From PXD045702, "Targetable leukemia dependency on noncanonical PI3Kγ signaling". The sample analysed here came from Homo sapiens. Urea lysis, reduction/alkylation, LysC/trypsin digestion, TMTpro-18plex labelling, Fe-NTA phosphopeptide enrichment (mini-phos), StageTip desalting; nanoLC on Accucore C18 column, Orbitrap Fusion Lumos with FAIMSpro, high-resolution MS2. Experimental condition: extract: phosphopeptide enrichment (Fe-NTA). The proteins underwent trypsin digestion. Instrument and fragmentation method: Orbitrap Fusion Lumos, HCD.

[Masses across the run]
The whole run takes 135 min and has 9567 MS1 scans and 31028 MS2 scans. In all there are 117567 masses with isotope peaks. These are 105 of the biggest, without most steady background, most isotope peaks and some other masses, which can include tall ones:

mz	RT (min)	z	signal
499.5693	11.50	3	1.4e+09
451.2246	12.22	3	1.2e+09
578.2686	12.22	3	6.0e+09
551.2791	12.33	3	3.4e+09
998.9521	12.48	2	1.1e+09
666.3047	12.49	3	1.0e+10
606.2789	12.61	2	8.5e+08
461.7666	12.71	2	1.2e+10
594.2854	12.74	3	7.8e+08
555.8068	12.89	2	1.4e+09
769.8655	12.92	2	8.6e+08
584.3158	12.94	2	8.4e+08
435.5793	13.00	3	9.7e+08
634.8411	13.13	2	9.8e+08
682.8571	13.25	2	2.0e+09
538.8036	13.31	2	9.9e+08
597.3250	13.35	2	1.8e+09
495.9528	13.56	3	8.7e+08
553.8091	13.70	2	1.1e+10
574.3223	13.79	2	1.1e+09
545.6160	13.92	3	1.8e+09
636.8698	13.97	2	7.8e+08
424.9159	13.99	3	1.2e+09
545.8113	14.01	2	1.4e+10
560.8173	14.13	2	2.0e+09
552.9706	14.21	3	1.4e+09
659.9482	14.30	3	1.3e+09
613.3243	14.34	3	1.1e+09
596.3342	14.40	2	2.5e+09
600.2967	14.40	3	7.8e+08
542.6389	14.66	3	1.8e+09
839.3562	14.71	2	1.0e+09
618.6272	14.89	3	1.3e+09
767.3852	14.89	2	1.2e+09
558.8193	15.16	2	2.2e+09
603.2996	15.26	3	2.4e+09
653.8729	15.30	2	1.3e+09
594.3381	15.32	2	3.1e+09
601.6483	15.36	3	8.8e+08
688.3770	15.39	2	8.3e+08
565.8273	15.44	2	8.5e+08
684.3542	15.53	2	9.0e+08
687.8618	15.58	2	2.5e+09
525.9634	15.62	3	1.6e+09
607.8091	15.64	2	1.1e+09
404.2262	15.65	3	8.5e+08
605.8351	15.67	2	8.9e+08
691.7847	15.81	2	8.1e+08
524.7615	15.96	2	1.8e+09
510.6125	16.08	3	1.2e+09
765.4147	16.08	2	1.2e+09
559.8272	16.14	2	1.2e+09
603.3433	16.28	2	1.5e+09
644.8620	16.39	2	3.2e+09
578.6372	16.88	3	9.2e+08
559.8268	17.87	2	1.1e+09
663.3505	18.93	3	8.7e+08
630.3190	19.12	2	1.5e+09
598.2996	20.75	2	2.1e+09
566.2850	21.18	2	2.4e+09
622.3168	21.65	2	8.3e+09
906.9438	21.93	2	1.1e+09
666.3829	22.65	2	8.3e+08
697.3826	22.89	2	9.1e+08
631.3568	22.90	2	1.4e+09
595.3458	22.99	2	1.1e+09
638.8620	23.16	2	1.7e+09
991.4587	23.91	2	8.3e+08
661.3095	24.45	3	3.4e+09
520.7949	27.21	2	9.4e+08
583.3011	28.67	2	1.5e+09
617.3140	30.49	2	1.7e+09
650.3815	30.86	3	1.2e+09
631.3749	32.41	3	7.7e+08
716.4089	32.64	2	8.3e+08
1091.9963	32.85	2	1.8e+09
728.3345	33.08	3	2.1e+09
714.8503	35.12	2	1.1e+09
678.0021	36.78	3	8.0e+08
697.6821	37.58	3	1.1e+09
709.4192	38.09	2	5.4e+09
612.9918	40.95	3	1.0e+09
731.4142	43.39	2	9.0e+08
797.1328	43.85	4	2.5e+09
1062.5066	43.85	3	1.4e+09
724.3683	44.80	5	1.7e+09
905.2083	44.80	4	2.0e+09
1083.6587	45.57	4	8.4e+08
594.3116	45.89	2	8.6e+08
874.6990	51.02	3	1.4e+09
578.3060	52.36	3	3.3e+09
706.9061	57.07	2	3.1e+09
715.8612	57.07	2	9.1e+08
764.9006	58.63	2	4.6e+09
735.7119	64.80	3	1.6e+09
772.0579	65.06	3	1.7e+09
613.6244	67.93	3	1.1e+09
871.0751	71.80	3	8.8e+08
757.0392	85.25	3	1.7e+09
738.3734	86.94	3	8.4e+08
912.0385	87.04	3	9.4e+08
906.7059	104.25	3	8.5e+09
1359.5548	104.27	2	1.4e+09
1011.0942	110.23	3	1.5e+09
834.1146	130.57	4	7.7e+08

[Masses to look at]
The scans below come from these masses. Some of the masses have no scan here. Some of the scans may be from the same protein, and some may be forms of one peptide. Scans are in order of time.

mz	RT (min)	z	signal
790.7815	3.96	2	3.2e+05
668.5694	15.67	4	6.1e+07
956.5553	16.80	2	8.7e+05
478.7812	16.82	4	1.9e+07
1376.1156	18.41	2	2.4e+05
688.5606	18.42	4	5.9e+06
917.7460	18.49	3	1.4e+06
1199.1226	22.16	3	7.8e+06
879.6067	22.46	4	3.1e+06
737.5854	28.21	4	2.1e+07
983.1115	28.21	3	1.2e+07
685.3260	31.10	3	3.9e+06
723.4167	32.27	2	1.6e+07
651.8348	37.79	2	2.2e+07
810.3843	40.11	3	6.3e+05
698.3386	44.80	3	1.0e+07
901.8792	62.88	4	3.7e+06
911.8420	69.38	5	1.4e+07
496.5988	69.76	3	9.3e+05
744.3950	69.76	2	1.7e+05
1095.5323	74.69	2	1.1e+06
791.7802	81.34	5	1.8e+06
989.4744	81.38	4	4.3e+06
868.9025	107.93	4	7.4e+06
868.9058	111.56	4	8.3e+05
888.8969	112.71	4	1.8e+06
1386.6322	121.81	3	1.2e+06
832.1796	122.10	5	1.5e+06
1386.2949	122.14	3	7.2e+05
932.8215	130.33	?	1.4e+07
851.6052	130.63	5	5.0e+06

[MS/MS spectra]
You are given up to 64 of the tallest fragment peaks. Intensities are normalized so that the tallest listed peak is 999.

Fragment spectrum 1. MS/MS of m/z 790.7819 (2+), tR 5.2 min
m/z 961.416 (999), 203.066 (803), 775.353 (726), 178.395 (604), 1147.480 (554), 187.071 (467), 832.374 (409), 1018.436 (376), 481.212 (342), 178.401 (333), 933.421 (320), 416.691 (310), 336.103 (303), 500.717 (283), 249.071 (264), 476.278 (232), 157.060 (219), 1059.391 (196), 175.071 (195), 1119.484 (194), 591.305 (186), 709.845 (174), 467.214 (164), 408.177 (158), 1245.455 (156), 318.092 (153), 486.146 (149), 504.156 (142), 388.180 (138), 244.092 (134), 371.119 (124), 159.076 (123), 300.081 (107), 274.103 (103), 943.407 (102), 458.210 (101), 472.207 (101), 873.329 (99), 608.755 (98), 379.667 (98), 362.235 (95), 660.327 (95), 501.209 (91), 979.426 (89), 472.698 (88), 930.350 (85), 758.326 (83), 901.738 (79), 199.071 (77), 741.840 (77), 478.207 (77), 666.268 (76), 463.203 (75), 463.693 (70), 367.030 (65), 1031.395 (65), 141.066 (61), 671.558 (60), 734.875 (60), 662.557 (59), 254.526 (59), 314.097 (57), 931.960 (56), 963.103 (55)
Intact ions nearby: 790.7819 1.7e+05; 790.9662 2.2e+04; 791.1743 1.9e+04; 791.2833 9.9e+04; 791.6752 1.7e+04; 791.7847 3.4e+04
Candidates, best first:
#1 [TMTpro]-GNDS[Phospho]DGEGESDD	99%
Protein: Vacuolar protein sorting-associated protein 4B (VPS4B, O75351)
Identified fragments:
159.076 int GE-CO
175.071 int SD-CO
187.071 int GE
203.066 int SD
244.092 int GEG
249.071 y2+
274.103 int GES
318.092 y3-H2O+
336.103 y3+
362.235 b1+
476.278 b2+
504.156 y5-H2O+
591.305 b3+
660.327 b4-H3PO4+
775.353 b5-H3PO4+
832.374 b6-H3PO4+
873.329 b5+
930.350 b6+
961.416 b7-H3PO4+
1018.436 b8-H3PO4+
1031.395 a7+
1059.391 b7+
1147.480 b9-H3PO4+
1245.455 b9+

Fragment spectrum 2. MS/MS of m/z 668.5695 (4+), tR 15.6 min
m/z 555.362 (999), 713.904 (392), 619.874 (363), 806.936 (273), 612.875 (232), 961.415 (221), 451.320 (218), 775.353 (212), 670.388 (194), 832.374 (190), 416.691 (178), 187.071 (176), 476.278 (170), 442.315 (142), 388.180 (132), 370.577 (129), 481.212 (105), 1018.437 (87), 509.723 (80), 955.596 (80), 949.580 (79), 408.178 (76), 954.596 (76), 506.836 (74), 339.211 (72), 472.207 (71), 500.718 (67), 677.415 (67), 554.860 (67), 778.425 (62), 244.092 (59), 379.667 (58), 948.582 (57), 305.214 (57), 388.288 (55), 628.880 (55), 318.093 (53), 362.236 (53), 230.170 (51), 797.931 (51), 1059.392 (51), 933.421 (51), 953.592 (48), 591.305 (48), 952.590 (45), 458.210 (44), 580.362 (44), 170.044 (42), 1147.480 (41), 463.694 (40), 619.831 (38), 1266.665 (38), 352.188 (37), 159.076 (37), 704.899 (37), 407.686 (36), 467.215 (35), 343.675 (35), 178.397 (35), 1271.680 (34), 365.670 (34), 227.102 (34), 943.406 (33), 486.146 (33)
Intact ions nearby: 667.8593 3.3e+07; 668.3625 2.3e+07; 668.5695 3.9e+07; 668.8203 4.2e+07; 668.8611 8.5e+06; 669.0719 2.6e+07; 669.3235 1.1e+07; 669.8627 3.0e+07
Relative to scan 1, this peptide measures about 1090.70 Da heavier. The peaks in common include scan 1's b1+, b2+, b3+ and b7+.
Candidates, best first:
#1 [TMTpro]-GNDS[Phospho]DGEGESDDPEK[TMTpro]K[TMTpro]	99%
Protein: Vacuolar protein sorting-associated protein 4B (VPS4B, O75351)
Identified fragments:
159.076 int GE-CO
187.071 int GE
227.102 int PE
244.092 int GEG
305.214 cleaved tag
318.093 int SDD
362.236 b1+
370.577 y4+++
442.315 y2++
451.320 y1+
476.278 b2+
506.836 y3++
555.362 y4++
591.305 b3+
612.875 y5++
670.388 y6++
704.899 y7-H2O++
713.904 y7++
775.353 b5-H3PO4+
778.425 y8++
797.931 y9-H2O++
806.936 y9++
832.374 b6-H3PO4+
961.415 b7-H3PO4+
1018.437 b8-H3PO4+
1059.392 b7+
1147.480 b9-H3PO4+

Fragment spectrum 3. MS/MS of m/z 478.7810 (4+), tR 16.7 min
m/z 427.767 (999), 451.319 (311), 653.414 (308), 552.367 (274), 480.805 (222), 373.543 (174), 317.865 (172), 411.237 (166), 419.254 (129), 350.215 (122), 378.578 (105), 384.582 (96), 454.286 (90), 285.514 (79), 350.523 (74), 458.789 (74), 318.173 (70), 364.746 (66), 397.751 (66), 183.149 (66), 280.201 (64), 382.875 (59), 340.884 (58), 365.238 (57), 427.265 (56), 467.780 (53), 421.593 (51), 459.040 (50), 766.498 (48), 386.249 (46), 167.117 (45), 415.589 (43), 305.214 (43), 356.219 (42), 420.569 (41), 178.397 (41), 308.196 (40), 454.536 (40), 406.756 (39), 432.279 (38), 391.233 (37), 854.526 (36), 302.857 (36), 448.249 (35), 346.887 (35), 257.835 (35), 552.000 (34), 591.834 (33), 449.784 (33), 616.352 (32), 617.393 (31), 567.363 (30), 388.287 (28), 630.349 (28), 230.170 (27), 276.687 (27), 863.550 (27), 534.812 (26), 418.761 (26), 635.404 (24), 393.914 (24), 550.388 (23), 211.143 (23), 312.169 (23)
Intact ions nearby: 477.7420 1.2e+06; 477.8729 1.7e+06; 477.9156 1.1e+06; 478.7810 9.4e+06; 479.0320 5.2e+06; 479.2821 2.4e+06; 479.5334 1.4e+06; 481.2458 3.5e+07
Candidates, best first:
#1 [TMTpro]-RGPRT[Phospho]PPITTK[TMTpro]	99%
Protein: Zinc finger CCCH domain-containing protein 13 (ZC3H13, Q5T200)
Identified fragments:
183.149 int PI-CO
211.143 int PI
257.835 b4+++
276.687 y2++
305.214 cleaved tag
308.196 b3++
318.173 b5+++
350.523 b6+++
382.875 b7+++
386.249 b4++
420.569 b8+++
427.767 b5-H3PO4++
432.279 y5++
451.319 y1+
454.286 precursor-H3PO4++++
454.536 precursor-H3PO4++++ 13C
480.805 y6++
552.367 y2+
630.349 b8++
635.404 y3-H2O+
653.414 y3+
766.498 y4+
854.526 b5-H3PO4+
863.550 y5+

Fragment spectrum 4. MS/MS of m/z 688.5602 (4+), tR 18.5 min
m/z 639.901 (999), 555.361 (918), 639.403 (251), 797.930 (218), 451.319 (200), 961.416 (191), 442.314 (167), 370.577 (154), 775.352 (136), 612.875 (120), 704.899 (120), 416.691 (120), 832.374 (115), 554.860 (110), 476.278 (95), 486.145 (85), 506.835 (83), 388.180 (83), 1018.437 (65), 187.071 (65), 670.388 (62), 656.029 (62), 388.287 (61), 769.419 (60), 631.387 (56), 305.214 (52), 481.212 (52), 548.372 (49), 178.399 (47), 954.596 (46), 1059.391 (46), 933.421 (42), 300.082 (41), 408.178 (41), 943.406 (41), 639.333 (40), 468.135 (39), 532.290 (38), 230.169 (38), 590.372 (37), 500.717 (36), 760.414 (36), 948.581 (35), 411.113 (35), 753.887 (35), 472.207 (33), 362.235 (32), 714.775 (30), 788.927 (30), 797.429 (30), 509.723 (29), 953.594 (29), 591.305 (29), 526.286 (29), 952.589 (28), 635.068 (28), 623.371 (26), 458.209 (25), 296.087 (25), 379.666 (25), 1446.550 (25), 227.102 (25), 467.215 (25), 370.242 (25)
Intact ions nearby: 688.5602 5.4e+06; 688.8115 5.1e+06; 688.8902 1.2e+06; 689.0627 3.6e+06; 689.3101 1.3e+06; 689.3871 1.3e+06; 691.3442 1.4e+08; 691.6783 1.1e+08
Relative to scan 2, this peptide measures about 79.96 Da heavier. Shared peaks include scan 2's b7+, y1+, y2++, y3++, y4++, y4+++, y5++ and y6++. Moved by the same mass, divided by the ion's charge: that scan's y7++ to 753.887.
Candidates, best first:
#1 [TMTpro]-GNDS[Phospho]DGEGES[Phospho]DDPEK[TMTpro]K[TMTpro]	99%
Protein: Vacuolar protein sorting-associated protein 4B (VPS4B, O75351)
Identified fragments:
187.071 int GE
227.102 int PE
305.214 cleaved tag
362.235 b1+
370.577 y4+++
442.314 y2++
451.319 y1+
476.278 b2+
506.835 y3++
555.361 y4++
591.305 b3+
612.875 y5++
670.388 y6++
704.899 y7-H3PO4++
753.887 y7++
769.419 y8-H3PO4++
775.352 b5-H3PO4+
797.930 y9-H3PO4++
832.374 b6-H3PO4+
961.416 b7-H3PO4+
1018.437 b8-H3PO4+
1059.391 b7+

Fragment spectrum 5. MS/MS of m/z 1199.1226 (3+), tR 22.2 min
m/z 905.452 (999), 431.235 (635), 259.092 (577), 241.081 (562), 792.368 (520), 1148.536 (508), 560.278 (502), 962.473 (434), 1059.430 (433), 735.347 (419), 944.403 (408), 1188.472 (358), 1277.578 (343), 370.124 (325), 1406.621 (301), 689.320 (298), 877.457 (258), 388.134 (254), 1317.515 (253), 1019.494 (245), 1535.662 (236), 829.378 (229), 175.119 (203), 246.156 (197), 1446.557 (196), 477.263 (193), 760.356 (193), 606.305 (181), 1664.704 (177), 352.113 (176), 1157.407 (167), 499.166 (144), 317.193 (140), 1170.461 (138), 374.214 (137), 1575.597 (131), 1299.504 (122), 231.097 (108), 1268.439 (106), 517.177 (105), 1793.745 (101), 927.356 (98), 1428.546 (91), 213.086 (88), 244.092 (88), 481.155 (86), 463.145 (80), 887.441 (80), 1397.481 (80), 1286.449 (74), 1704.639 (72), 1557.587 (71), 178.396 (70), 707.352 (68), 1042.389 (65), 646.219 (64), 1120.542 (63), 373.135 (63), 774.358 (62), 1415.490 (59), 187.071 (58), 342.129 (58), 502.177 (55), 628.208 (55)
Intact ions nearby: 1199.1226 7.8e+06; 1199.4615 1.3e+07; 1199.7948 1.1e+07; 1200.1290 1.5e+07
Candidates, best first:
#1 [TMTpro]-GDEEGLGGEEEEEEEEEEEDDS[Phospho]AEEGGAAR	99%
Protein: Lysine-specific demethylase 2A (KDM2A, Q9Y2K7)
Identified fragments:
175.119 y1+
187.071 int EG
231.097 int EE-CO
241.081 int EE-H2O
244.092 int GGE
246.156 y2+
259.092 int EE
317.193 y3+
370.124 int EEE-H2O
373.135 int GGEE
374.214 y4+
388.134 int EEE
431.235 y5+
477.263 b2+
517.177 int EEEE
560.278 y6+
606.305 b3+
689.320 y7+
707.352 a4+
735.347 b4+
760.356 y8+
774.358 b5-H2O+
792.368 b5+
829.378 y9-H3PO4+
877.457 a6+
887.441 b6-H2O+
905.452 b6+
927.356 y9+
944.403 y10-H3PO4+
962.473 b7+
1019.494 b8+
1042.389 y10+
1059.430 y11-H3PO4+
1120.542 a9+
1148.536 b9+
1157.407 y11+
1188.472 y12-H3PO4+
1268.439 y12-H2O+
1277.578 b10+
1286.449 y12+
1317.515 y13-H3PO4+
1397.481 y13-H2O+
1406.621 b11+
1415.490 y13+
1446.557 y14-H3PO4+
1535.662 b12+
1575.597 y15-H3PO4+
1664.704 b13+
1704.639 y16-H3PO4+
1793.745 b14+

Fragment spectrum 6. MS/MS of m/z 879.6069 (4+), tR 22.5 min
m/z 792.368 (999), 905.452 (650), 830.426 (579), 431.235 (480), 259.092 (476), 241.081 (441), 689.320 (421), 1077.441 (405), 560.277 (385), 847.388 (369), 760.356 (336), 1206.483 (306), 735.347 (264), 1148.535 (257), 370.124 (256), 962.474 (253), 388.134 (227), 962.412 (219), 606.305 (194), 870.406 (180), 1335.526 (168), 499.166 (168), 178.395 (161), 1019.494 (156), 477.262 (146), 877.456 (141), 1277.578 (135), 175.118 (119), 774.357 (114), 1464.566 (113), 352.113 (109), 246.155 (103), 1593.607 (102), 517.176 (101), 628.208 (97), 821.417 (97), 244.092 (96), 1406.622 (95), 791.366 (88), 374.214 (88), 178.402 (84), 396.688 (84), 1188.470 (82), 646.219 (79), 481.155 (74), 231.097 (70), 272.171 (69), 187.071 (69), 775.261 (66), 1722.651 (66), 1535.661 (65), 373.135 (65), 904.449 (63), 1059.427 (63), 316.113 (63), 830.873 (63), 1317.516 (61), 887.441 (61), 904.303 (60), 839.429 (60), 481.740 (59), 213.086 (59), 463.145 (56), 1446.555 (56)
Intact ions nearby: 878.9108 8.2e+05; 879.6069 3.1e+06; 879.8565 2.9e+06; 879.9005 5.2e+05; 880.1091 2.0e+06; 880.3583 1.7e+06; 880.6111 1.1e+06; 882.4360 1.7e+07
Against scan 5, this peptide measures about 79.95 Da lighter. Recurring here: scan 5's b12+, y1+, y2+, y4+, y5+, y6+, y7+ and y8+. Shifted by that mass: scan 5's y11+ to 1077.441, y12+ to 1206.483, y13+ to 1335.526.
Candidates, best first:
#1 [TMTpro]-GDEEGLGGEEEEEEEEEEEDDSAEEGGAAR	99%
Protein: Lysine-specific demethylase 2A (KDM2A, Q9Y2K7)
Identified fragments:
175.118 y1+
187.071 int EG
231.097 int EE-CO
241.081 int EE-H2O
244.092 int GGE
246.155 y2+
259.092 int EE
316.113 int EEG
370.124 int EEE-H2O
373.135 int GGEE
374.214 y4+
388.134 int EEE
431.235 y5+
477.262 b2+
517.176 int EEEE
560.277 y6+
606.305 b3+
689.320 y7+
735.347 b4+
760.356 y8+
774.357 b5-H2O+
792.368 b5+
847.388 y9+
877.456 a6+
887.441 b6-H2O+
905.452 b6+
962.412 y10+
962.474 b7+
1019.494 b8+
1059.427 y11-H2O+
1077.441 y11+
1148.535 b9+
1188.470 y12-H2O+
1206.483 y12+
1277.578 b10+
1317.516 y13-H2O+
1335.526 y13+
1406.622 b11+
1446.555 y14-H2O+
1464.566 y14+
1535.661 b12+
1593.607 y15+
1722.651 y16+

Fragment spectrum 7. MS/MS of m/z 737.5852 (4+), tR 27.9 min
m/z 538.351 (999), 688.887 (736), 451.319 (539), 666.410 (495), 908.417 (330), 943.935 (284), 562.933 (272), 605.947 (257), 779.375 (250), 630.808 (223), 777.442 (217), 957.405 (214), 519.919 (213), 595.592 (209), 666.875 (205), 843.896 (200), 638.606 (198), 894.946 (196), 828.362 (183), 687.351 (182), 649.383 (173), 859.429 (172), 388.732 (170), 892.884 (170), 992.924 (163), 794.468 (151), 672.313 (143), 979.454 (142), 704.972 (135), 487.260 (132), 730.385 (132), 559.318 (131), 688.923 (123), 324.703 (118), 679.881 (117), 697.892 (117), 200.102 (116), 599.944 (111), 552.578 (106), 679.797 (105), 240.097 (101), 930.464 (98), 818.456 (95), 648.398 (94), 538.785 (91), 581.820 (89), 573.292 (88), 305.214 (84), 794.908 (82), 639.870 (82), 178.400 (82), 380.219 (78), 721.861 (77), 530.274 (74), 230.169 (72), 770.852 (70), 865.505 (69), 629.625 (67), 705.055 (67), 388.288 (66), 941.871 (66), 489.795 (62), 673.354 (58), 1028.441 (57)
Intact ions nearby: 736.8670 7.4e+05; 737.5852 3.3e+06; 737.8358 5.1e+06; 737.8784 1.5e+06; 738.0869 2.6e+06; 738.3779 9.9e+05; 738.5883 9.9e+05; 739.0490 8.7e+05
Candidates, best first:
#1 [TMTpro]-S[Phospho]K[TMTpro]GDS[Phospho]DIS[Phospho]DEEAAQQSK[TMTpro]	98%
Protein: Zinc finger CCCH domain-containing protein 13 (ZC3H13, Q5T200)
Identified fragments:
200.102 int AQ
305.214 cleaved tag
324.703 y3-H2O++
388.732 y4-H2O++
451.319 y1+
489.795 b4-H3PO4++
530.274 b4-NH3++
538.351 y2+
538.785 b4++
573.292 b5-H3PO4++
630.808 b6-H3PO4++
648.398 y3-H2O+
649.383 y3-NH3+
666.410 y3+
679.797 b6++
687.351 b7-H3PO4++
770.852 b8-H3PO4++
777.442 y4-NH3+
794.468 y4+
828.362 b9-H3PO4++
865.505 y5+
892.884 b10-H3PO4++
941.871 b10++
957.405 b11-H3PO4++
992.924 b12-H3PO4++
1028.441 b13-H3PO4++

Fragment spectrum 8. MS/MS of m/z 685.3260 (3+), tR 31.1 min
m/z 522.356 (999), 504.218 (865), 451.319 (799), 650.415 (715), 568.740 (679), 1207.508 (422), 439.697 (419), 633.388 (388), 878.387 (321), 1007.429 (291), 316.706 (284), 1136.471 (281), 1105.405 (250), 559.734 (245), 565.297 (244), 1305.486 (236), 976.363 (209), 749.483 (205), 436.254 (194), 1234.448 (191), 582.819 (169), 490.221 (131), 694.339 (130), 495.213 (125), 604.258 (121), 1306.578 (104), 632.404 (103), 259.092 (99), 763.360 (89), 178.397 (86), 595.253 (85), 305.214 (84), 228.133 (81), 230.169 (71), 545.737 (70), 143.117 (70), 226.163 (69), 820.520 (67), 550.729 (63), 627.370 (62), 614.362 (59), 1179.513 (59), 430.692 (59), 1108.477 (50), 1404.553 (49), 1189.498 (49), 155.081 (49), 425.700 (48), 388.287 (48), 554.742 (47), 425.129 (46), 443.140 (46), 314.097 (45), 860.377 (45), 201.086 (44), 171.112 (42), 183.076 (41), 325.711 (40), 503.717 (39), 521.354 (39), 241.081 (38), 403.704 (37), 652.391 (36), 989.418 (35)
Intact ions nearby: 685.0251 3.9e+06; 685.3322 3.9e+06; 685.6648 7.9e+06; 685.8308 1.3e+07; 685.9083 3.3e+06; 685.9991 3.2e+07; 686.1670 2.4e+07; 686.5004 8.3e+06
Candidates, best first:
#1 [TMTpro]-MEES[Phospho]DEEAVQAK[TMTpro]	99%
Protein: Lysine-specific demethylase 2A (KDM2A, Q9Y2K7)
Identified fragments:
143.117 int AV-CO
171.112 int AV
183.076 int EA-H2O
201.086 int EA
226.163 y1++
228.133 int VQ
241.081 int EE-H2O
259.092 int EE
305.214 cleaved tag
325.711 y3++
436.254 b1+
451.319 y1+
522.356 y2+
565.297 b2+
632.404 y3-H2O+
633.388 y3-NH3+
650.415 y3+
694.339 b3+
749.483 y4+
763.360 b4-H3PO4+
820.520 y5+
878.387 b5-H3PO4+
976.363 b5+
1007.429 b6-H3PO4+
1105.405 b6+
1136.471 b7-H3PO4+
1207.508 b8-H3PO4+
1234.448 b7+
1305.486 b8+
1306.578 b9-H3PO4+
1404.553 b9+

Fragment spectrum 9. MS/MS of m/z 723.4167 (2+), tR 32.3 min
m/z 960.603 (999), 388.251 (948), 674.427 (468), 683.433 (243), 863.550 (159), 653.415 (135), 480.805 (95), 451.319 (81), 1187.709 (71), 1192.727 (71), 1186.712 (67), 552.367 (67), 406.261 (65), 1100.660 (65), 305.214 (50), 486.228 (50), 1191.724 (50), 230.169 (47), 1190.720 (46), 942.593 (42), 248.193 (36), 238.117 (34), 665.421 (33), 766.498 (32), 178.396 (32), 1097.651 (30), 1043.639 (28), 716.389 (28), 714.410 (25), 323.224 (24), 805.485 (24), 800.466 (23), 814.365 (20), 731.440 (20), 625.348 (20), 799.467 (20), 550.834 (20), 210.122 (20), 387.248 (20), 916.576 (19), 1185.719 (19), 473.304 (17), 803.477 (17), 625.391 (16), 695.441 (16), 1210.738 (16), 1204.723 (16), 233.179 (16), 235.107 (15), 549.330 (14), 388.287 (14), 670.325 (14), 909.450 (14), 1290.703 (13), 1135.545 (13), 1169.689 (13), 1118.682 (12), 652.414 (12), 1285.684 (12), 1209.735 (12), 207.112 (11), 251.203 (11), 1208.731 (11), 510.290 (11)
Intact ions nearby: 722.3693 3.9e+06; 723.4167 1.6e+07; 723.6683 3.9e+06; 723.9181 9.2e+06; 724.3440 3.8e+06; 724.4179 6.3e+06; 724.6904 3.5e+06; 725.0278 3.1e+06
Against scan 3, the neutral mass is about 466.28 Da lighter. Shared peaks include scan 3's y1+, y2+, y3+, y4+, y5+ and y6++.
Candidates, best first:
#1 [TMTpro]-T[Phospho]PPITTK[TMTpro]	99%
Protein: Zinc finger CCCH domain-containing protein 13 (ZC3H13, Q5T200)
Identified fragments:
305.214 cleaved tag
451.319 y1+
480.805 y6++
486.228 b1+
510.290 int PPITT
552.367 y2+
653.415 y3+
674.427 precursor-H3PO4++
695.441 b4-H3PO4+
714.410 precursor-H2O++
766.498 y4+
863.550 y5+
942.593 y6-H2O+
960.603 y6+

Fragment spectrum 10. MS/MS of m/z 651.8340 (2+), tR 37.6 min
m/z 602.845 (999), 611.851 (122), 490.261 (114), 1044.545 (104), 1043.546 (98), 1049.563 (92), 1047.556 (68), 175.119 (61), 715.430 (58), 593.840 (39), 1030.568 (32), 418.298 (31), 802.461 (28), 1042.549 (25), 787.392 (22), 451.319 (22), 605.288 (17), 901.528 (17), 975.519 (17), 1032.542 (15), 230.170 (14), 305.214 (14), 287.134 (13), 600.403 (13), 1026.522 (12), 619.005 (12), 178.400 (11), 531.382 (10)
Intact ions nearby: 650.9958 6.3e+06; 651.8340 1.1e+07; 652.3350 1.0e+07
Candidates, best first:
#1 [TMTpro]-LIS[Phospho]DSVER	99%
Protein: Zinc finger CCCH domain-containing protein 13 (ZC3H13, Q5T200)
Identified fragments:
175.119 y1+
287.134 y2-NH3+
305.214 cleaved tag
418.298 b1+
490.261 y4+
531.382 b2+
600.403 b3-H3PO4+
602.845 precursor-H3PO4++
605.288 y5+
715.430 b4-H3PO4+
787.392 y7-H3PO4+
802.461 b5-H3PO4+
901.528 b6-H3PO4+
1030.568 b7-H3PO4+

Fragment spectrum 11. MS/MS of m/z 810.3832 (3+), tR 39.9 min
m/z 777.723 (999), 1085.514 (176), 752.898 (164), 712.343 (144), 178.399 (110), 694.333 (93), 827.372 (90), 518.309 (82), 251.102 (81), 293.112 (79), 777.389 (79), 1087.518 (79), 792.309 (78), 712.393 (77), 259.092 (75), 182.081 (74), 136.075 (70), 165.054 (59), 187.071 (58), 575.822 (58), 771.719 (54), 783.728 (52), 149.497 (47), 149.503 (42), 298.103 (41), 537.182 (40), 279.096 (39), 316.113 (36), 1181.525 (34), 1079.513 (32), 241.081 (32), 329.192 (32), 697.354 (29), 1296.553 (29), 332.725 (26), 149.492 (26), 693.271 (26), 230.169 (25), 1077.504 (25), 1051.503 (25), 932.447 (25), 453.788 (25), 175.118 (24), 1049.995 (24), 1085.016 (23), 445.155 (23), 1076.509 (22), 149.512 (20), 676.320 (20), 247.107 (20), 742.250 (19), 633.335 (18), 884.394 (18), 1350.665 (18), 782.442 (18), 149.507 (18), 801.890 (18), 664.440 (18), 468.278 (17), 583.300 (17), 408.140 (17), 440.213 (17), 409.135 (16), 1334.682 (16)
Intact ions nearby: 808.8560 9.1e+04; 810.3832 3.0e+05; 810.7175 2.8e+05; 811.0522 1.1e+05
Candidates, best first:
#1 [TMTpro]-YEDDGIS[Phospho]DDEIEGK[TMTpro]R	99%
Protein: Lysine-specific demethylase 2A (KDM2A, Q9Y2K7)
Identified fragments:
136.075 imm(Y)
175.118 y1+
187.071 int EG
332.725 y3++
453.788 y5++
468.278 b1+
518.309 y6++
575.822 y7++
633.335 y8++
664.440 y3+
694.333 b3-H2O+
712.343 b3+
752.898 y11-H3PO4++
777.723 precursor-H3PO4+++
801.890 y11++
827.372 b4+
884.394 b5+
932.447 y14-H3PO4++
1181.525 b8-H3PO4+
1296.553 b9-H3PO4+
1334.682 y9-H3PO4+

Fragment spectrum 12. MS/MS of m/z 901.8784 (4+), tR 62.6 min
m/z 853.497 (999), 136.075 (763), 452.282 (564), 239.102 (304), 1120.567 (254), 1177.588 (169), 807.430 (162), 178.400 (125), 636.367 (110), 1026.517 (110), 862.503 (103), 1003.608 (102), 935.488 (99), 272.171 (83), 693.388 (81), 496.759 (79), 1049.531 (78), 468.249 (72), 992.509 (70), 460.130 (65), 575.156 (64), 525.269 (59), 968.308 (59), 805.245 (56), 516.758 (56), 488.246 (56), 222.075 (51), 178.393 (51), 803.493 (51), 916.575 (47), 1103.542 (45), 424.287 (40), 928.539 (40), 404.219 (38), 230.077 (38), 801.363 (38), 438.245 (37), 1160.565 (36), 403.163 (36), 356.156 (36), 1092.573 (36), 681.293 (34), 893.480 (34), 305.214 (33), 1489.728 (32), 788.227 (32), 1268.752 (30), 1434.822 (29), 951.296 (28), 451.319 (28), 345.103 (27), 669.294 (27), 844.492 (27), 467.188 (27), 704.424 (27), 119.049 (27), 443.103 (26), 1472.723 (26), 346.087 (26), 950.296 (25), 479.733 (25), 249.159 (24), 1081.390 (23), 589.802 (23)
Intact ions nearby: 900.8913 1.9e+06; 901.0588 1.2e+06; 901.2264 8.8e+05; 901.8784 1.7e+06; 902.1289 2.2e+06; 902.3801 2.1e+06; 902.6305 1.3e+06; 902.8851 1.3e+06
Candidates, best first:
#1 [TMTpro]-FPSGNQGGAGPSQGSGGGTGGS[Phospho]VYTEDNDDDLYG	30%
#2 [TMTpro]-FPSGNQGGAGPSQGS[Phospho]GGGTGGSVYTEDNDDDLYG	25%
#3 [TMTpro]-FPSGNQGGAGPSQGSGGGTGGSVYT[Phospho]EDNDDDLYG	15%
#4 [TMTpro]-FPSGNQGGAGPSQGSGGGT[Phospho]GGSVYTEDNDDDLYG	10%
Positional isomers that this scan does not fully resolve.
Protein: Transitional endoplasmic reticulum ATPase (VCP, P55072), if the peptide is right
Identified fragments (top candidate):
136.075 imm(Y)
230.077 int DN
239.102 y2+
305.214 cleaved tag
345.103 int DND
346.087 int DDD
356.156 int PSGN
424.287 a1+
452.282 b1+
460.130 int DNDD
636.367 b3+
693.388 b4+
807.430 b5+
935.488 b6+
992.509 b7+
1049.531 b8+
1092.573 a9+
1103.542 b9-NH3+
1120.567 b9+
1160.565 b10-NH3+
1177.588 b10+
1489.728 b13+

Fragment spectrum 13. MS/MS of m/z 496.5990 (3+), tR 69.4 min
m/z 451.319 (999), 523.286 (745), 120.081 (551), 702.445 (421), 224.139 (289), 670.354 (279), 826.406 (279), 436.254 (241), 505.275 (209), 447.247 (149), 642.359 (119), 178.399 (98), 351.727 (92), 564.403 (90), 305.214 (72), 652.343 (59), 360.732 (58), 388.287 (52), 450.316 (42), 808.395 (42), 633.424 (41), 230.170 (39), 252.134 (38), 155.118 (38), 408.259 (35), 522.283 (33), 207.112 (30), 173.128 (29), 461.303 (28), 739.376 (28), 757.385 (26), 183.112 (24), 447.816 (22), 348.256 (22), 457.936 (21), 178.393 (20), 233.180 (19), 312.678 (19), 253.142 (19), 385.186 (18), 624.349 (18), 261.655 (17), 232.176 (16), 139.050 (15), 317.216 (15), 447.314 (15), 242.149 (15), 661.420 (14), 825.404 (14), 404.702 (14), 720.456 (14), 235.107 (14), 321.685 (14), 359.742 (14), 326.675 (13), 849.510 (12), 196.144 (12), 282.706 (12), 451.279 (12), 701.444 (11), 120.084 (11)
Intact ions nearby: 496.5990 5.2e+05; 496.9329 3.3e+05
Candidates, best first:
#1 [TMTpro]-MSFSS[Phospho]LK[TMTpro]	99%
Protein: Merlin (NF2, P35240)
Identified fragments:
120.081 imm(F)
207.112 int SF-CO
235.107 int SF
282.706 y2++
305.214 cleaved tag
317.216 y3-H3PO4++
360.732 y4-H3PO4++
408.259 a1+
436.254 b1+
451.319 y1+
505.275 b2-H2O+
523.286 b2+
564.403 y2+
633.424 y3-H3PO4+
642.359 a3+
652.343 b3-H2O+
670.354 b3+
720.456 y4-H3PO4+
739.376 b4-H2O+
757.385 b4+
826.406 b5-H3PO4+

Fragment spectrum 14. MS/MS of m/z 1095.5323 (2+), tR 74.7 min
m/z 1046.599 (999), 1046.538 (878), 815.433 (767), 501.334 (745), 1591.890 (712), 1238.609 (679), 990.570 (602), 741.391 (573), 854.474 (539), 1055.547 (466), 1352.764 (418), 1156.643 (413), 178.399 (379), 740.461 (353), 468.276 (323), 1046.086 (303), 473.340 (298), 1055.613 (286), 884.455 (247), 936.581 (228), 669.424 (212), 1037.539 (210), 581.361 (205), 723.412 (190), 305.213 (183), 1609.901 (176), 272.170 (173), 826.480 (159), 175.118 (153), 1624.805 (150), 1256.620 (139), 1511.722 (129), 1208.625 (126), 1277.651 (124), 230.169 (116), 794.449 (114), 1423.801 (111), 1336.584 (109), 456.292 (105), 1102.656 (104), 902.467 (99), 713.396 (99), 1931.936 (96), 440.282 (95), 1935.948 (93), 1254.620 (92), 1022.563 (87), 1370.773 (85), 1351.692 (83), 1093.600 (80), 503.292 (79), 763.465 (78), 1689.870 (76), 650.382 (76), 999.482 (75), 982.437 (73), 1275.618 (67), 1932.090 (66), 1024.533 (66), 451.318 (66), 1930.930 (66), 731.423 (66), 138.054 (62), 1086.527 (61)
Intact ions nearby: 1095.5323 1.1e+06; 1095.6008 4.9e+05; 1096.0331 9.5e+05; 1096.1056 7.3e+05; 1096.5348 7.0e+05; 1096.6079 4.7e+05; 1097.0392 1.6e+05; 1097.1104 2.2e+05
Candidates, best first:
#1 [TMTpro]-YLC[Carbamidomethyl]IPAADS[Phospho]PSQNLTR	99%
Protein: Dual specificity protein phosphatase 22 (DUSP22, Q9NRW4)
Identified fragments:
175.118 y1+
305.213 cleaved tag
440.282 a1+
468.276 b1+
503.292 y4+
581.361 b2+
713.396 a3+
741.391 b3+
815.433 y7+
826.480 a4+
854.474 b4+
884.455 y8-H3PO4+
982.437 y8+
999.482 y9-H3PO4+
1022.563 b6+
1046.538 precursor-H3PO4++
1086.527 precursor-H2O++
1093.600 b7+
1208.625 b8+
1238.609 y12-H3PO4+
1277.651 b9-H3PO4+
1336.584 y12+
1351.692 y13-H3PO4+
1511.722 y14-H3PO4+
1624.805 y15-H3PO4+

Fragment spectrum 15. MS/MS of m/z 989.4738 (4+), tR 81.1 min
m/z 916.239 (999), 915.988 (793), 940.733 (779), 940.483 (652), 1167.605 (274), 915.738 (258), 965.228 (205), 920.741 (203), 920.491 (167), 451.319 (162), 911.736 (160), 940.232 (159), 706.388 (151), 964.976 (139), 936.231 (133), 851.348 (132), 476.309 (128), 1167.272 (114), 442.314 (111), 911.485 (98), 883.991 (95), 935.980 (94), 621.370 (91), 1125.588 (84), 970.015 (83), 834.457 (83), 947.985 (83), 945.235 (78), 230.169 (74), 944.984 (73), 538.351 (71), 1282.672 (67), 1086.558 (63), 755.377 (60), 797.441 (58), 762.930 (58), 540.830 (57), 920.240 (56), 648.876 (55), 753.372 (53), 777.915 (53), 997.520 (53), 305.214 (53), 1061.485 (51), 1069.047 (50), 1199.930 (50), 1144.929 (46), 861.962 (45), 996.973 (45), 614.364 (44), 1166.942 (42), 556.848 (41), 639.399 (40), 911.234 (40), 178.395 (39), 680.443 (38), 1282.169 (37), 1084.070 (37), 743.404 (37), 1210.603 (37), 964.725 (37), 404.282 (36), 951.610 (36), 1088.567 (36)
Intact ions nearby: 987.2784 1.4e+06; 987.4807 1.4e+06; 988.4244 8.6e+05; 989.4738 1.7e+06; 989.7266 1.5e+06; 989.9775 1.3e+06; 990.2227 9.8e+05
Candidates, best first:
#1 [TMTpro]-VK[TMTpro]DEFS[Phospho]DLS[Phospho]EGDVLS[Phospho]EDENDK[TMTpro]K[TMTpro]	98%
Protein: Zinc finger protein 276 (ZNF276, Q8N554)
Identified fragments:
305.214 cleaved tag
404.282 b1+
442.314 y2++
451.319 y1+
476.309 b3++
540.830 b4++
556.848 y4++
614.364 b5++
621.370 y5++
648.876 b6-H3PO4++
706.388 b7-H3PO4++
743.404 y7++
755.377 b7++
762.930 b8-H3PO4++
777.915 y8-H3PO4++
834.457 y9-H3PO4++
883.991 y10-H3PO4++
951.610 b3+
964.976 precursor-H3PO4++++
965.228 precursor-H3PO4++++ 13C
970.015 y12-H3PO4++
996.973 b12-H3PO4++

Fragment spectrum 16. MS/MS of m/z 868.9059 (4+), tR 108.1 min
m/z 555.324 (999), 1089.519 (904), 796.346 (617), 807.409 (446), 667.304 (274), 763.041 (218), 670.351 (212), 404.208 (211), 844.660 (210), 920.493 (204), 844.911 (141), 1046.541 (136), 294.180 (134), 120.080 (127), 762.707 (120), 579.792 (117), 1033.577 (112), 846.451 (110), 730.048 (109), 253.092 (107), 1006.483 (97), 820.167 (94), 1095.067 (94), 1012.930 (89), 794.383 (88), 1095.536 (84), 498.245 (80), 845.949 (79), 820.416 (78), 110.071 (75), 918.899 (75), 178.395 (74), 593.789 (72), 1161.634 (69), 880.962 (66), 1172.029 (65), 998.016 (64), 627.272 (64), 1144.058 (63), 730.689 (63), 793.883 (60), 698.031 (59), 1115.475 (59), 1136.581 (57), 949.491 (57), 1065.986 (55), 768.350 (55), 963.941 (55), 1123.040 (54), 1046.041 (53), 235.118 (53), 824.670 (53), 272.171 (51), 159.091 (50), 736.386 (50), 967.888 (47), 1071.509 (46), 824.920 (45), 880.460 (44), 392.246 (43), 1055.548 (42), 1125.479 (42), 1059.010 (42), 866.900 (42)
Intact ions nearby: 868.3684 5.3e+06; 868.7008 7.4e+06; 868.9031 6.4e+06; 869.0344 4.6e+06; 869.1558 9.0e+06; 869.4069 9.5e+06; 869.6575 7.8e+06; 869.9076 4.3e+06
Candidates, best first:
#1 [TMTpro]-SC[Carbamidomethyl]DEPLT[Phospho]PPPHS[Phospho]PTSMLQLIHDPVSPR	95%
Protein: Lysine-specific demethylase 2A (KDM2A, Q9Y2K7)
Identified fragments:
110.071 imm(H)
235.118 int PH
253.092 int HD
272.171 y2+
392.246 b1+
404.208 y7++
555.324 y5+
667.304 b3+
670.351 y6+
762.707 y20+++
763.041 y20+++ 13C
768.350 a4+
796.346 b4+
807.409 y7+
845.949 y15++
846.451 y15++ 13C
880.460 y16-H3PO4++
880.962 y16-H3PO4++ 13C
920.493 y8+
1006.483 b6+
1033.577 y9+
1046.041 y19-H3PO4++
1089.519 b7-H3PO4+
1161.634 y10+

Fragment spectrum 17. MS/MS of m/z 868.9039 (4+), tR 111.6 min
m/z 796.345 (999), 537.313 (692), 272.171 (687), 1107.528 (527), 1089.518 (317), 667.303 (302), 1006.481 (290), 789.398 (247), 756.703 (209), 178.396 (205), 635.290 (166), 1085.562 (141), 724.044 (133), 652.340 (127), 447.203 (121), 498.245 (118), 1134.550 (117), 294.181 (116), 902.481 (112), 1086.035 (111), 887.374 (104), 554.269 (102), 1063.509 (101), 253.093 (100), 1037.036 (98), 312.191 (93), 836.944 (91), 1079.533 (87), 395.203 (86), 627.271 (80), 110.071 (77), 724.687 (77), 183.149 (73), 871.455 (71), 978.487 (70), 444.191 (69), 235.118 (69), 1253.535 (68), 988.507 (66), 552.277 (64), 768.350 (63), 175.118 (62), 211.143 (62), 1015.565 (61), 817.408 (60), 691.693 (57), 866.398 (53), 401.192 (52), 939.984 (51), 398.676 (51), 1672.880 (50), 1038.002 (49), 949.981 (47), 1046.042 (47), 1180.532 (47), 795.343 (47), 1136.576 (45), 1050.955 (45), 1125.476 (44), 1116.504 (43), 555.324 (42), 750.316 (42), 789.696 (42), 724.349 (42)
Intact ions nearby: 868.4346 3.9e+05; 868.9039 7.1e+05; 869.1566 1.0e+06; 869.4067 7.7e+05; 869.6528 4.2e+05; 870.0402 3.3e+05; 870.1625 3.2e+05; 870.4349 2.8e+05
Same precursor as scan 16, but 3 min later. A modification may sit on another residue here, which would move the fragments between the two sites. Recurring here: that scan's b3+, b4+, b6+ and y2+.
Candidates, best first:
#1 [TMTpro]-SC[Carbamidomethyl]DEPLTPPPHS[Phospho]PTSMLQLIHDPVS[Phospho]PR	98%
Protein: Lysine-specific demethylase 2A (KDM2A, Q9Y2K7)
Identified fragments:
110.071 imm(H)
175.118 y1+
183.149 int PL-CO
211.143 int PL
235.118 int PH
253.093 int HD
272.171 y2+
294.181 int PLT-H2O
312.191 int PLT
395.203 y7-H3PO4++
444.191 y7++
537.313 y5-H3PO4+
552.277 b2+
635.290 y5+
652.340 y6-H3PO4+
667.303 b3+
750.316 y6+
768.350 a4+
789.398 y7-H3PO4+
796.345 b4+
836.944 y15-H3PO4++
887.374 y7+
902.481 y8-H3PO4+
978.487 a6+
1006.481 b6+
1015.565 y9-H3PO4+
1050.955 b16-H2O++
1079.533 a7+
1089.518 b7-H2O+
1107.528 b7+
1116.504 b17++
1134.550 y20-H3PO4++
1180.532 b18++
1672.880 y15-H3PO4+

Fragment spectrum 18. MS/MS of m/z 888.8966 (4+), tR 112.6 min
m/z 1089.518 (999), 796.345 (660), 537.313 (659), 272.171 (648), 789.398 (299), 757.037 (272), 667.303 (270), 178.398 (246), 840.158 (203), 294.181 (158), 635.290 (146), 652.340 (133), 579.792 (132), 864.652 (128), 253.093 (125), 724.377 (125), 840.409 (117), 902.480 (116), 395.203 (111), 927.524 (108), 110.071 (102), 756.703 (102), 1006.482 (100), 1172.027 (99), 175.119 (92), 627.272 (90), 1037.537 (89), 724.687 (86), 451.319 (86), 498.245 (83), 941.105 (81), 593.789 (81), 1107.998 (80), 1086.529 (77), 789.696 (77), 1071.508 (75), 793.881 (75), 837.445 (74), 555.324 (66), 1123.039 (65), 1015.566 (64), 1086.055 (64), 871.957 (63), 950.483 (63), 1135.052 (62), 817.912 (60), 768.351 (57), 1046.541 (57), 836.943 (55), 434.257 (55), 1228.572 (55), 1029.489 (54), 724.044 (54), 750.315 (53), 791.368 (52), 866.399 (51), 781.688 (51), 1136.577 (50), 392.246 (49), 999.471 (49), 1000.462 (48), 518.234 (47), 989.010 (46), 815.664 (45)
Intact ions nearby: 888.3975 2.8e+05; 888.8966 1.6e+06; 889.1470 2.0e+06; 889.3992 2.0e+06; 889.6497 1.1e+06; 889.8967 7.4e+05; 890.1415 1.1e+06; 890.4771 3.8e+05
Compared with scan 16, the neutral mass is about 79.96 Da heavier. The peaks in common include that scan's b1+, b3+, b4+, b6+ and y2+. Moved by the same mass: scan 16's y5+ to 635.290, y6+ to 750.315, y8+ to 1000.462.
Candidates, best first:
#1 [TMTpro]-SC[Carbamidomethyl]DEPLT[Phospho]PPPHS[Phospho]PTSMLQLIHDPVS[Phospho]PR	95%
Protein: Lysine-specific demethylase 2A (KDM2A, Q9Y2K7)
Identified fragments:
110.071 imm(H)
175.119 y1+
253.093 int HD
272.171 y2+
392.246 b1+
395.203 y7-H3PO4++
537.313 y5-H3PO4+
635.290 y5+
652.340 y6-H3PO4+
667.303 b3+
750.315 y6+
768.351 a4+
789.398 y7-H3PO4+
796.345 b4+
836.943 y15-H3PO4++
837.445 y15-H3PO4++ 13C
902.480 y8-H3PO4+
1000.462 y8+
1006.482 b6+
1015.566 y9-H3PO4+
1089.518 b7-H3PO4+

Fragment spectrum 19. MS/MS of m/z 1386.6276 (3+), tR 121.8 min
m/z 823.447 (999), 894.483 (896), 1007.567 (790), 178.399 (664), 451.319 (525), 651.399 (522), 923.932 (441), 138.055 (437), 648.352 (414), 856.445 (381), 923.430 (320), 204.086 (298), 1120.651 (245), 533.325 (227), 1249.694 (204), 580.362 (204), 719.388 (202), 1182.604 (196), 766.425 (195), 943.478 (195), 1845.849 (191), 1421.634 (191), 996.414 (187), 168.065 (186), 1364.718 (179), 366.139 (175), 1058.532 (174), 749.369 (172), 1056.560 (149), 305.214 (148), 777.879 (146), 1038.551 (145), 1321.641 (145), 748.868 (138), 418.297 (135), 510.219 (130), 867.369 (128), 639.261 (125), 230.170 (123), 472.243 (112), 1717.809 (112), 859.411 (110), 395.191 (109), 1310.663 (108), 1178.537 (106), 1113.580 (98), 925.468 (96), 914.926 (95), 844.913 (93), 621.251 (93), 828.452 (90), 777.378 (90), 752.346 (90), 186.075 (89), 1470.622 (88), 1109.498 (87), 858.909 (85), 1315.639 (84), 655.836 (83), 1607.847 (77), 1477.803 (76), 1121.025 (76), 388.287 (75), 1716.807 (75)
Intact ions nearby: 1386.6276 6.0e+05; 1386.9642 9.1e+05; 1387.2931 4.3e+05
Candidates, best first:
#1 [TMTpro]-LDDAHSLGS[Phospho]GAGEGYEPIS[Phospho]DDELDEILAGDAEK[TMTpro] at M+1	99%
Protein: Zinc finger CCCH domain-containing protein 13 (ZC3H13, Q5T200)
Identified fragments:
305.214 cleaved tag
418.297 b1+
451.319 y1+
472.243 b6++
533.325 b2+
580.362 y2+
648.352 b3+
651.399 y3+
655.836 b11-H3PO4++
719.388 b4+
748.868 b13-H3PO4++
749.369 b13-H3PO4++ 13C
766.425 y4+
777.378 b14-H3PO4++
777.879 b14-H3PO4++ 13C
823.447 y5+
828.452 a5+
856.445 b5+
858.909 b15-H3PO4++
859.411 b15-H3PO4++ 13C
894.483 y6+
923.430 b16-H3PO4++
923.932 b16-H3PO4++ 13C
925.468 b6-H2O+
943.478 b6+
1007.567 y7+
1038.551 b7-H2O+
1056.560 b7+
1058.532 y17-H3PO4++
1113.580 b8+
1120.651 y8+
1182.604 b9-H3PO4+
1249.694 y9+
1310.663 b11-H3PO4+
1364.718 y10+
1477.803 y11+
1716.807 b15-H3PO4+
1717.809 b15-H3PO4+ 13C
1845.849 b16-H3PO4+

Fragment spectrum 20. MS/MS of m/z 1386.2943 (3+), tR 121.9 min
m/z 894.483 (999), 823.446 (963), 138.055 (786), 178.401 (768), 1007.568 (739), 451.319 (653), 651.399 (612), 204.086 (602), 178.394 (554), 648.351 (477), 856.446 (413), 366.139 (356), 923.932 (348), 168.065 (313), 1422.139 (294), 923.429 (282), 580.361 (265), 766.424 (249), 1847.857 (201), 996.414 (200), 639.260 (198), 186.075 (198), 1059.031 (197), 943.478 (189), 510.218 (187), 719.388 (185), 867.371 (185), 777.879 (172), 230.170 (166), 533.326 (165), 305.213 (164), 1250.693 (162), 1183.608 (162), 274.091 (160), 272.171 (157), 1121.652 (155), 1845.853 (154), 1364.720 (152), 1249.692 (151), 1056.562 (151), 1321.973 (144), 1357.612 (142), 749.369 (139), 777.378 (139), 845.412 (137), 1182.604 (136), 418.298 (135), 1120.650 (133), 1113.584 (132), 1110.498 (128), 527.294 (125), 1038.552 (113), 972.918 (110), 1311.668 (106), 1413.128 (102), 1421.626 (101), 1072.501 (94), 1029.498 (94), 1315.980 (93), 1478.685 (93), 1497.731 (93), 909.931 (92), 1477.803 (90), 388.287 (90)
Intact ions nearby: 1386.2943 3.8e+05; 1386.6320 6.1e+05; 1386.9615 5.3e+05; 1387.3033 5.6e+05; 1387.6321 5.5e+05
Candidates, best first:
#1 [TMTpro]-LDDAHSLGS[Phospho]GAGEGYEPIS[Phospho]DDELDEILAGDAEK[TMTpro]	99%
Protein: Zinc finger CCCH domain-containing protein 13 (ZC3H13, Q5T200)
Identified fragments:
305.213 cleaved tag
418.298 b1+
451.319 y1+
533.326 b2+
580.361 y2+
648.351 b3+
651.399 y3+
719.388 b4+
766.424 y4+
777.378 b14-H3PO4++
777.879 b14-H3PO4++ 13C
823.446 y5+
856.446 b5+
894.483 y6+
923.429 b16-H3PO4++
923.932 b16-H3PO4++ 13C
943.478 b6+
1007.568 y7+
1038.552 b7-H2O+
1056.562 b7+
1113.584 b8+
1120.650 y8+
1121.652 y8+ 13C
1182.604 b9-H3PO4+
1183.608 b9-H3PO4+ 13C
1249.692 y9+
1250.693 y9+ 13C
1364.720 y10+
1477.803 y11+
1845.853 b16-H3PO4+

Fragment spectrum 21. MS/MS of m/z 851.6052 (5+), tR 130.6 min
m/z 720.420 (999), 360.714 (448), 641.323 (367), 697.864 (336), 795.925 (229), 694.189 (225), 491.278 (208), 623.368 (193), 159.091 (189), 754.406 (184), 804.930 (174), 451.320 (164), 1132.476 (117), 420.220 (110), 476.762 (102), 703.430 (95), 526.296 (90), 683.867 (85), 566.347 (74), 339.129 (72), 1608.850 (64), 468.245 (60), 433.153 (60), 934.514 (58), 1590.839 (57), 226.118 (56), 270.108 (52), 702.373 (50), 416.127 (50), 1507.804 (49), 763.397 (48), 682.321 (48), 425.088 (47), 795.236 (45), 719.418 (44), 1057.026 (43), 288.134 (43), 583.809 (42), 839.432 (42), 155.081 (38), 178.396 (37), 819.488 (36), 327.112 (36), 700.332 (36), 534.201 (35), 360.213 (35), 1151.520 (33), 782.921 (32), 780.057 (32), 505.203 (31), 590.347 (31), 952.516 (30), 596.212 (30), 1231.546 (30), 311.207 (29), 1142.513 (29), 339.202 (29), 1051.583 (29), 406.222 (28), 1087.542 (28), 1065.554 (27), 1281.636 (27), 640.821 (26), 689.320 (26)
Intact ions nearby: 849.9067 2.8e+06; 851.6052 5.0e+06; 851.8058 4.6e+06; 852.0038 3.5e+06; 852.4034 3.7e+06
Candidates, best first:
#1 [TMTpro]-ADPNHLVDDLLTPC[Carbamidomethyl]S[Phospho]PGDPGAIEMTWMDVPGDK[TMTpro] at M+2	95%
Protein: Vacuolar protein sorting-associated protein 4B (VPS4B, O75351)
Identified fragments:
155.081 int PG
159.091 imm(W)
226.118 int PGA
270.108 int PGD
288.134 int TW
339.202 int PGAI
360.714 y4++
420.220 b5++
425.088 int PC[Carbamidomethyl]S[Phospho]
433.153 int WMD
451.320 y1+
468.245 b6-NH3++
476.762 b6++
491.278 b2+
526.296 b7++
534.201 int TWMD
566.347 y2+
583.809 b8++
623.368 y3+
641.323 b9++
694.189 int PC[Carbamidomethyl]S[Phospho]PGD
697.864 b10++
702.373 b4+
720.420 y4+
754.406 b11++
795.925 b12-H2O++
804.930 b12++
819.488 y5+
839.432 b5+
934.514 y6+
952.516 b6+
1051.583 b7+
1065.554 y7+
1142.513 b18-H2O++
1151.520 b18++
1281.636 b9+
1507.804 b11+
1590.839 b12-H2O+
1608.850 b12+

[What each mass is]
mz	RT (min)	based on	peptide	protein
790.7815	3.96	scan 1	[TMTpro]-GNDS[Phospho]DGEGESDD	VPS4B
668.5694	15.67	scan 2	[TMTpro]-GNDS[Phospho]DGEGESDDPEK[TMTpro]K[TMTpro]	VPS4B
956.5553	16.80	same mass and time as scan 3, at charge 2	[TMTpro]-RGPRT[Phospho]PPITTK[TMTpro]	ZC3H13
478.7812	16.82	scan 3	[TMTpro]-RGPRT[Phospho]PPITTK[TMTpro]	ZC3H13
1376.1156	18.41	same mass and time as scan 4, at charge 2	[TMTpro]-GNDS[Phospho]DGEGES[Phospho]DDPEK[TMTpro]K[TMTpro]	VPS4B
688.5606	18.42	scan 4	[TMTpro]-GNDS[Phospho]DGEGES[Phospho]DDPEK[TMTpro]K[TMTpro]	VPS4B
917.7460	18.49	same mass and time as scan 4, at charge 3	[TMTpro]-GNDS[Phospho]DGEGES[Phospho]DDPEK[TMTpro]K[TMTpro]	VPS4B
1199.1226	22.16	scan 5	[TMTpro]-GDEEGLGGEEEEEEEEEEEDDS[Phospho]AEEGGAAR	KDM2A
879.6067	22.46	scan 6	[TMTpro]-GDEEGLGGEEEEEEEEEEEDDSAEEGGAAR	KDM2A
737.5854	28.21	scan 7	[TMTpro]-S[Phospho]K[TMTpro]GDS[Phospho]DIS[Phospho]DEEAAQQSK[TMTpro]	ZC3H13
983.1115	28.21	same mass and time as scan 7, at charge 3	[TMTpro]-S[Phospho]K[TMTpro]GDS[Phospho]DIS[Phospho]DEEAAQQSK[TMTpro]	ZC3H13
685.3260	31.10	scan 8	[TMTpro]-MEES[Phospho]DEEAVQAK[TMTpro]	KDM2A
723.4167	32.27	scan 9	[TMTpro]-T[Phospho]PPITTK[TMTpro]	ZC3H13
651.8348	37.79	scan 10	[TMTpro]-LIS[Phospho]DSVER	ZC3H13
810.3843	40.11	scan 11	[TMTpro]-YEDDGIS[Phospho]DDEIEGK[TMTpro]R	KDM2A
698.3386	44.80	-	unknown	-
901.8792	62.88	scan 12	[TMTpro]-FPSGNQGGAGPSQGSGGGTGGS[Phospho]VYTEDNDDDLYG (only a guess)	VCP, if the peptide is right
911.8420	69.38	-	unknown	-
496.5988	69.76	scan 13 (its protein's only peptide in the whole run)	[TMTpro]-MSFSS[Phospho]LK[TMTpro]	NF2 (rests on one peptide)
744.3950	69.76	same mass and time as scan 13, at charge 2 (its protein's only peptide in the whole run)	[TMTpro]-MSFSS[Phospho]LK[TMTpro]	NF2 (rests on one peptide)
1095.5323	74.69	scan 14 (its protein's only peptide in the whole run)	[TMTpro]-YLC[Carbamidomethyl]IPAADS[Phospho]PSQNLTR	DUSP22 (rests on one peptide)
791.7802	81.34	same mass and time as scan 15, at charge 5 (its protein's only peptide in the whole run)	[TMTpro]-VK[TMTpro]DEFS[Phospho]DLS[Phospho]EGDVLS[Phospho]EDENDK[TMTpro]K[TMTpro]	ZNF276 (rests on one peptide)
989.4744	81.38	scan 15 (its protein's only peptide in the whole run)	[TMTpro]-VK[TMTpro]DEFS[Phospho]DLS[Phospho]EGDVLS[Phospho]EDENDK[TMTpro]K[TMTpro]	ZNF276 (rests on one peptide)
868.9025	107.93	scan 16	[TMTpro]-SC[Carbamidomethyl]DEPLT[Phospho]PPPHS[Phospho]PTSMLQLIHDPVSPR	KDM2A
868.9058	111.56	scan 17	[TMTpro]-SC[Carbamidomethyl]DEPLTPPPHS[Phospho]PTSMLQLIHDPVS[Phospho]PR	KDM2A
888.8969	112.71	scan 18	[TMTpro]-SC[Carbamidomethyl]DEPLT[Phospho]PPPHS[Phospho]PTSMLQLIHDPVS[Phospho]PR	KDM2A
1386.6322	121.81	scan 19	[TMTpro]-LDDAHSLGS[Phospho]GAGEGYEPIS[Phospho]DDELDEILAGDAEK[TMTpro] at M+1	ZC3H13
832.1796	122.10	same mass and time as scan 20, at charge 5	[TMTpro]-LDDAHSLGS[Phospho]GAGEGYEPIS[Phospho]DDELDEILAGDAEK[TMTpro]	ZC3H13
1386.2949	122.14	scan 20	[TMTpro]-LDDAHSLGS[Phospho]GAGEGYEPIS[Phospho]DDELDEILAGDAEK[TMTpro]	ZC3H13
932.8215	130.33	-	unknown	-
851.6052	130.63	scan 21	[TMTpro]-ADPNHLVDDLLTPC[Carbamidomethyl]S[Phospho]PGDPGAIEMTWMDVPGDK[TMTpro] at M+2	VPS4B

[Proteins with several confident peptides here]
- Scans 1, 2, 4 and 21: 3 peptides of Vacuolar protein sorting-associated protein 4B (VPS4B, O75351). These scans cover residues 99-114 and 371-403 of its 444 residues.
- Scans 3, 7, 9, 10, 19 and 20: 5 peptides of Zinc finger CCCH domain-containing protein 13 (ZC3H13, Q5T200). These scans cover residues 1010-1026, 1029-1039, 1362-1369 and 1447-1479 of its 1668 residues.
- Scans 5, 6, 8, 11, 16, 17 and 18: 4 peptides of Lysine-specific demethylase 2A (KDM2A, Q9Y2K7). These scans cover residues 22-36, 689-700, 707-733 and 848-877 of its 1162 residues.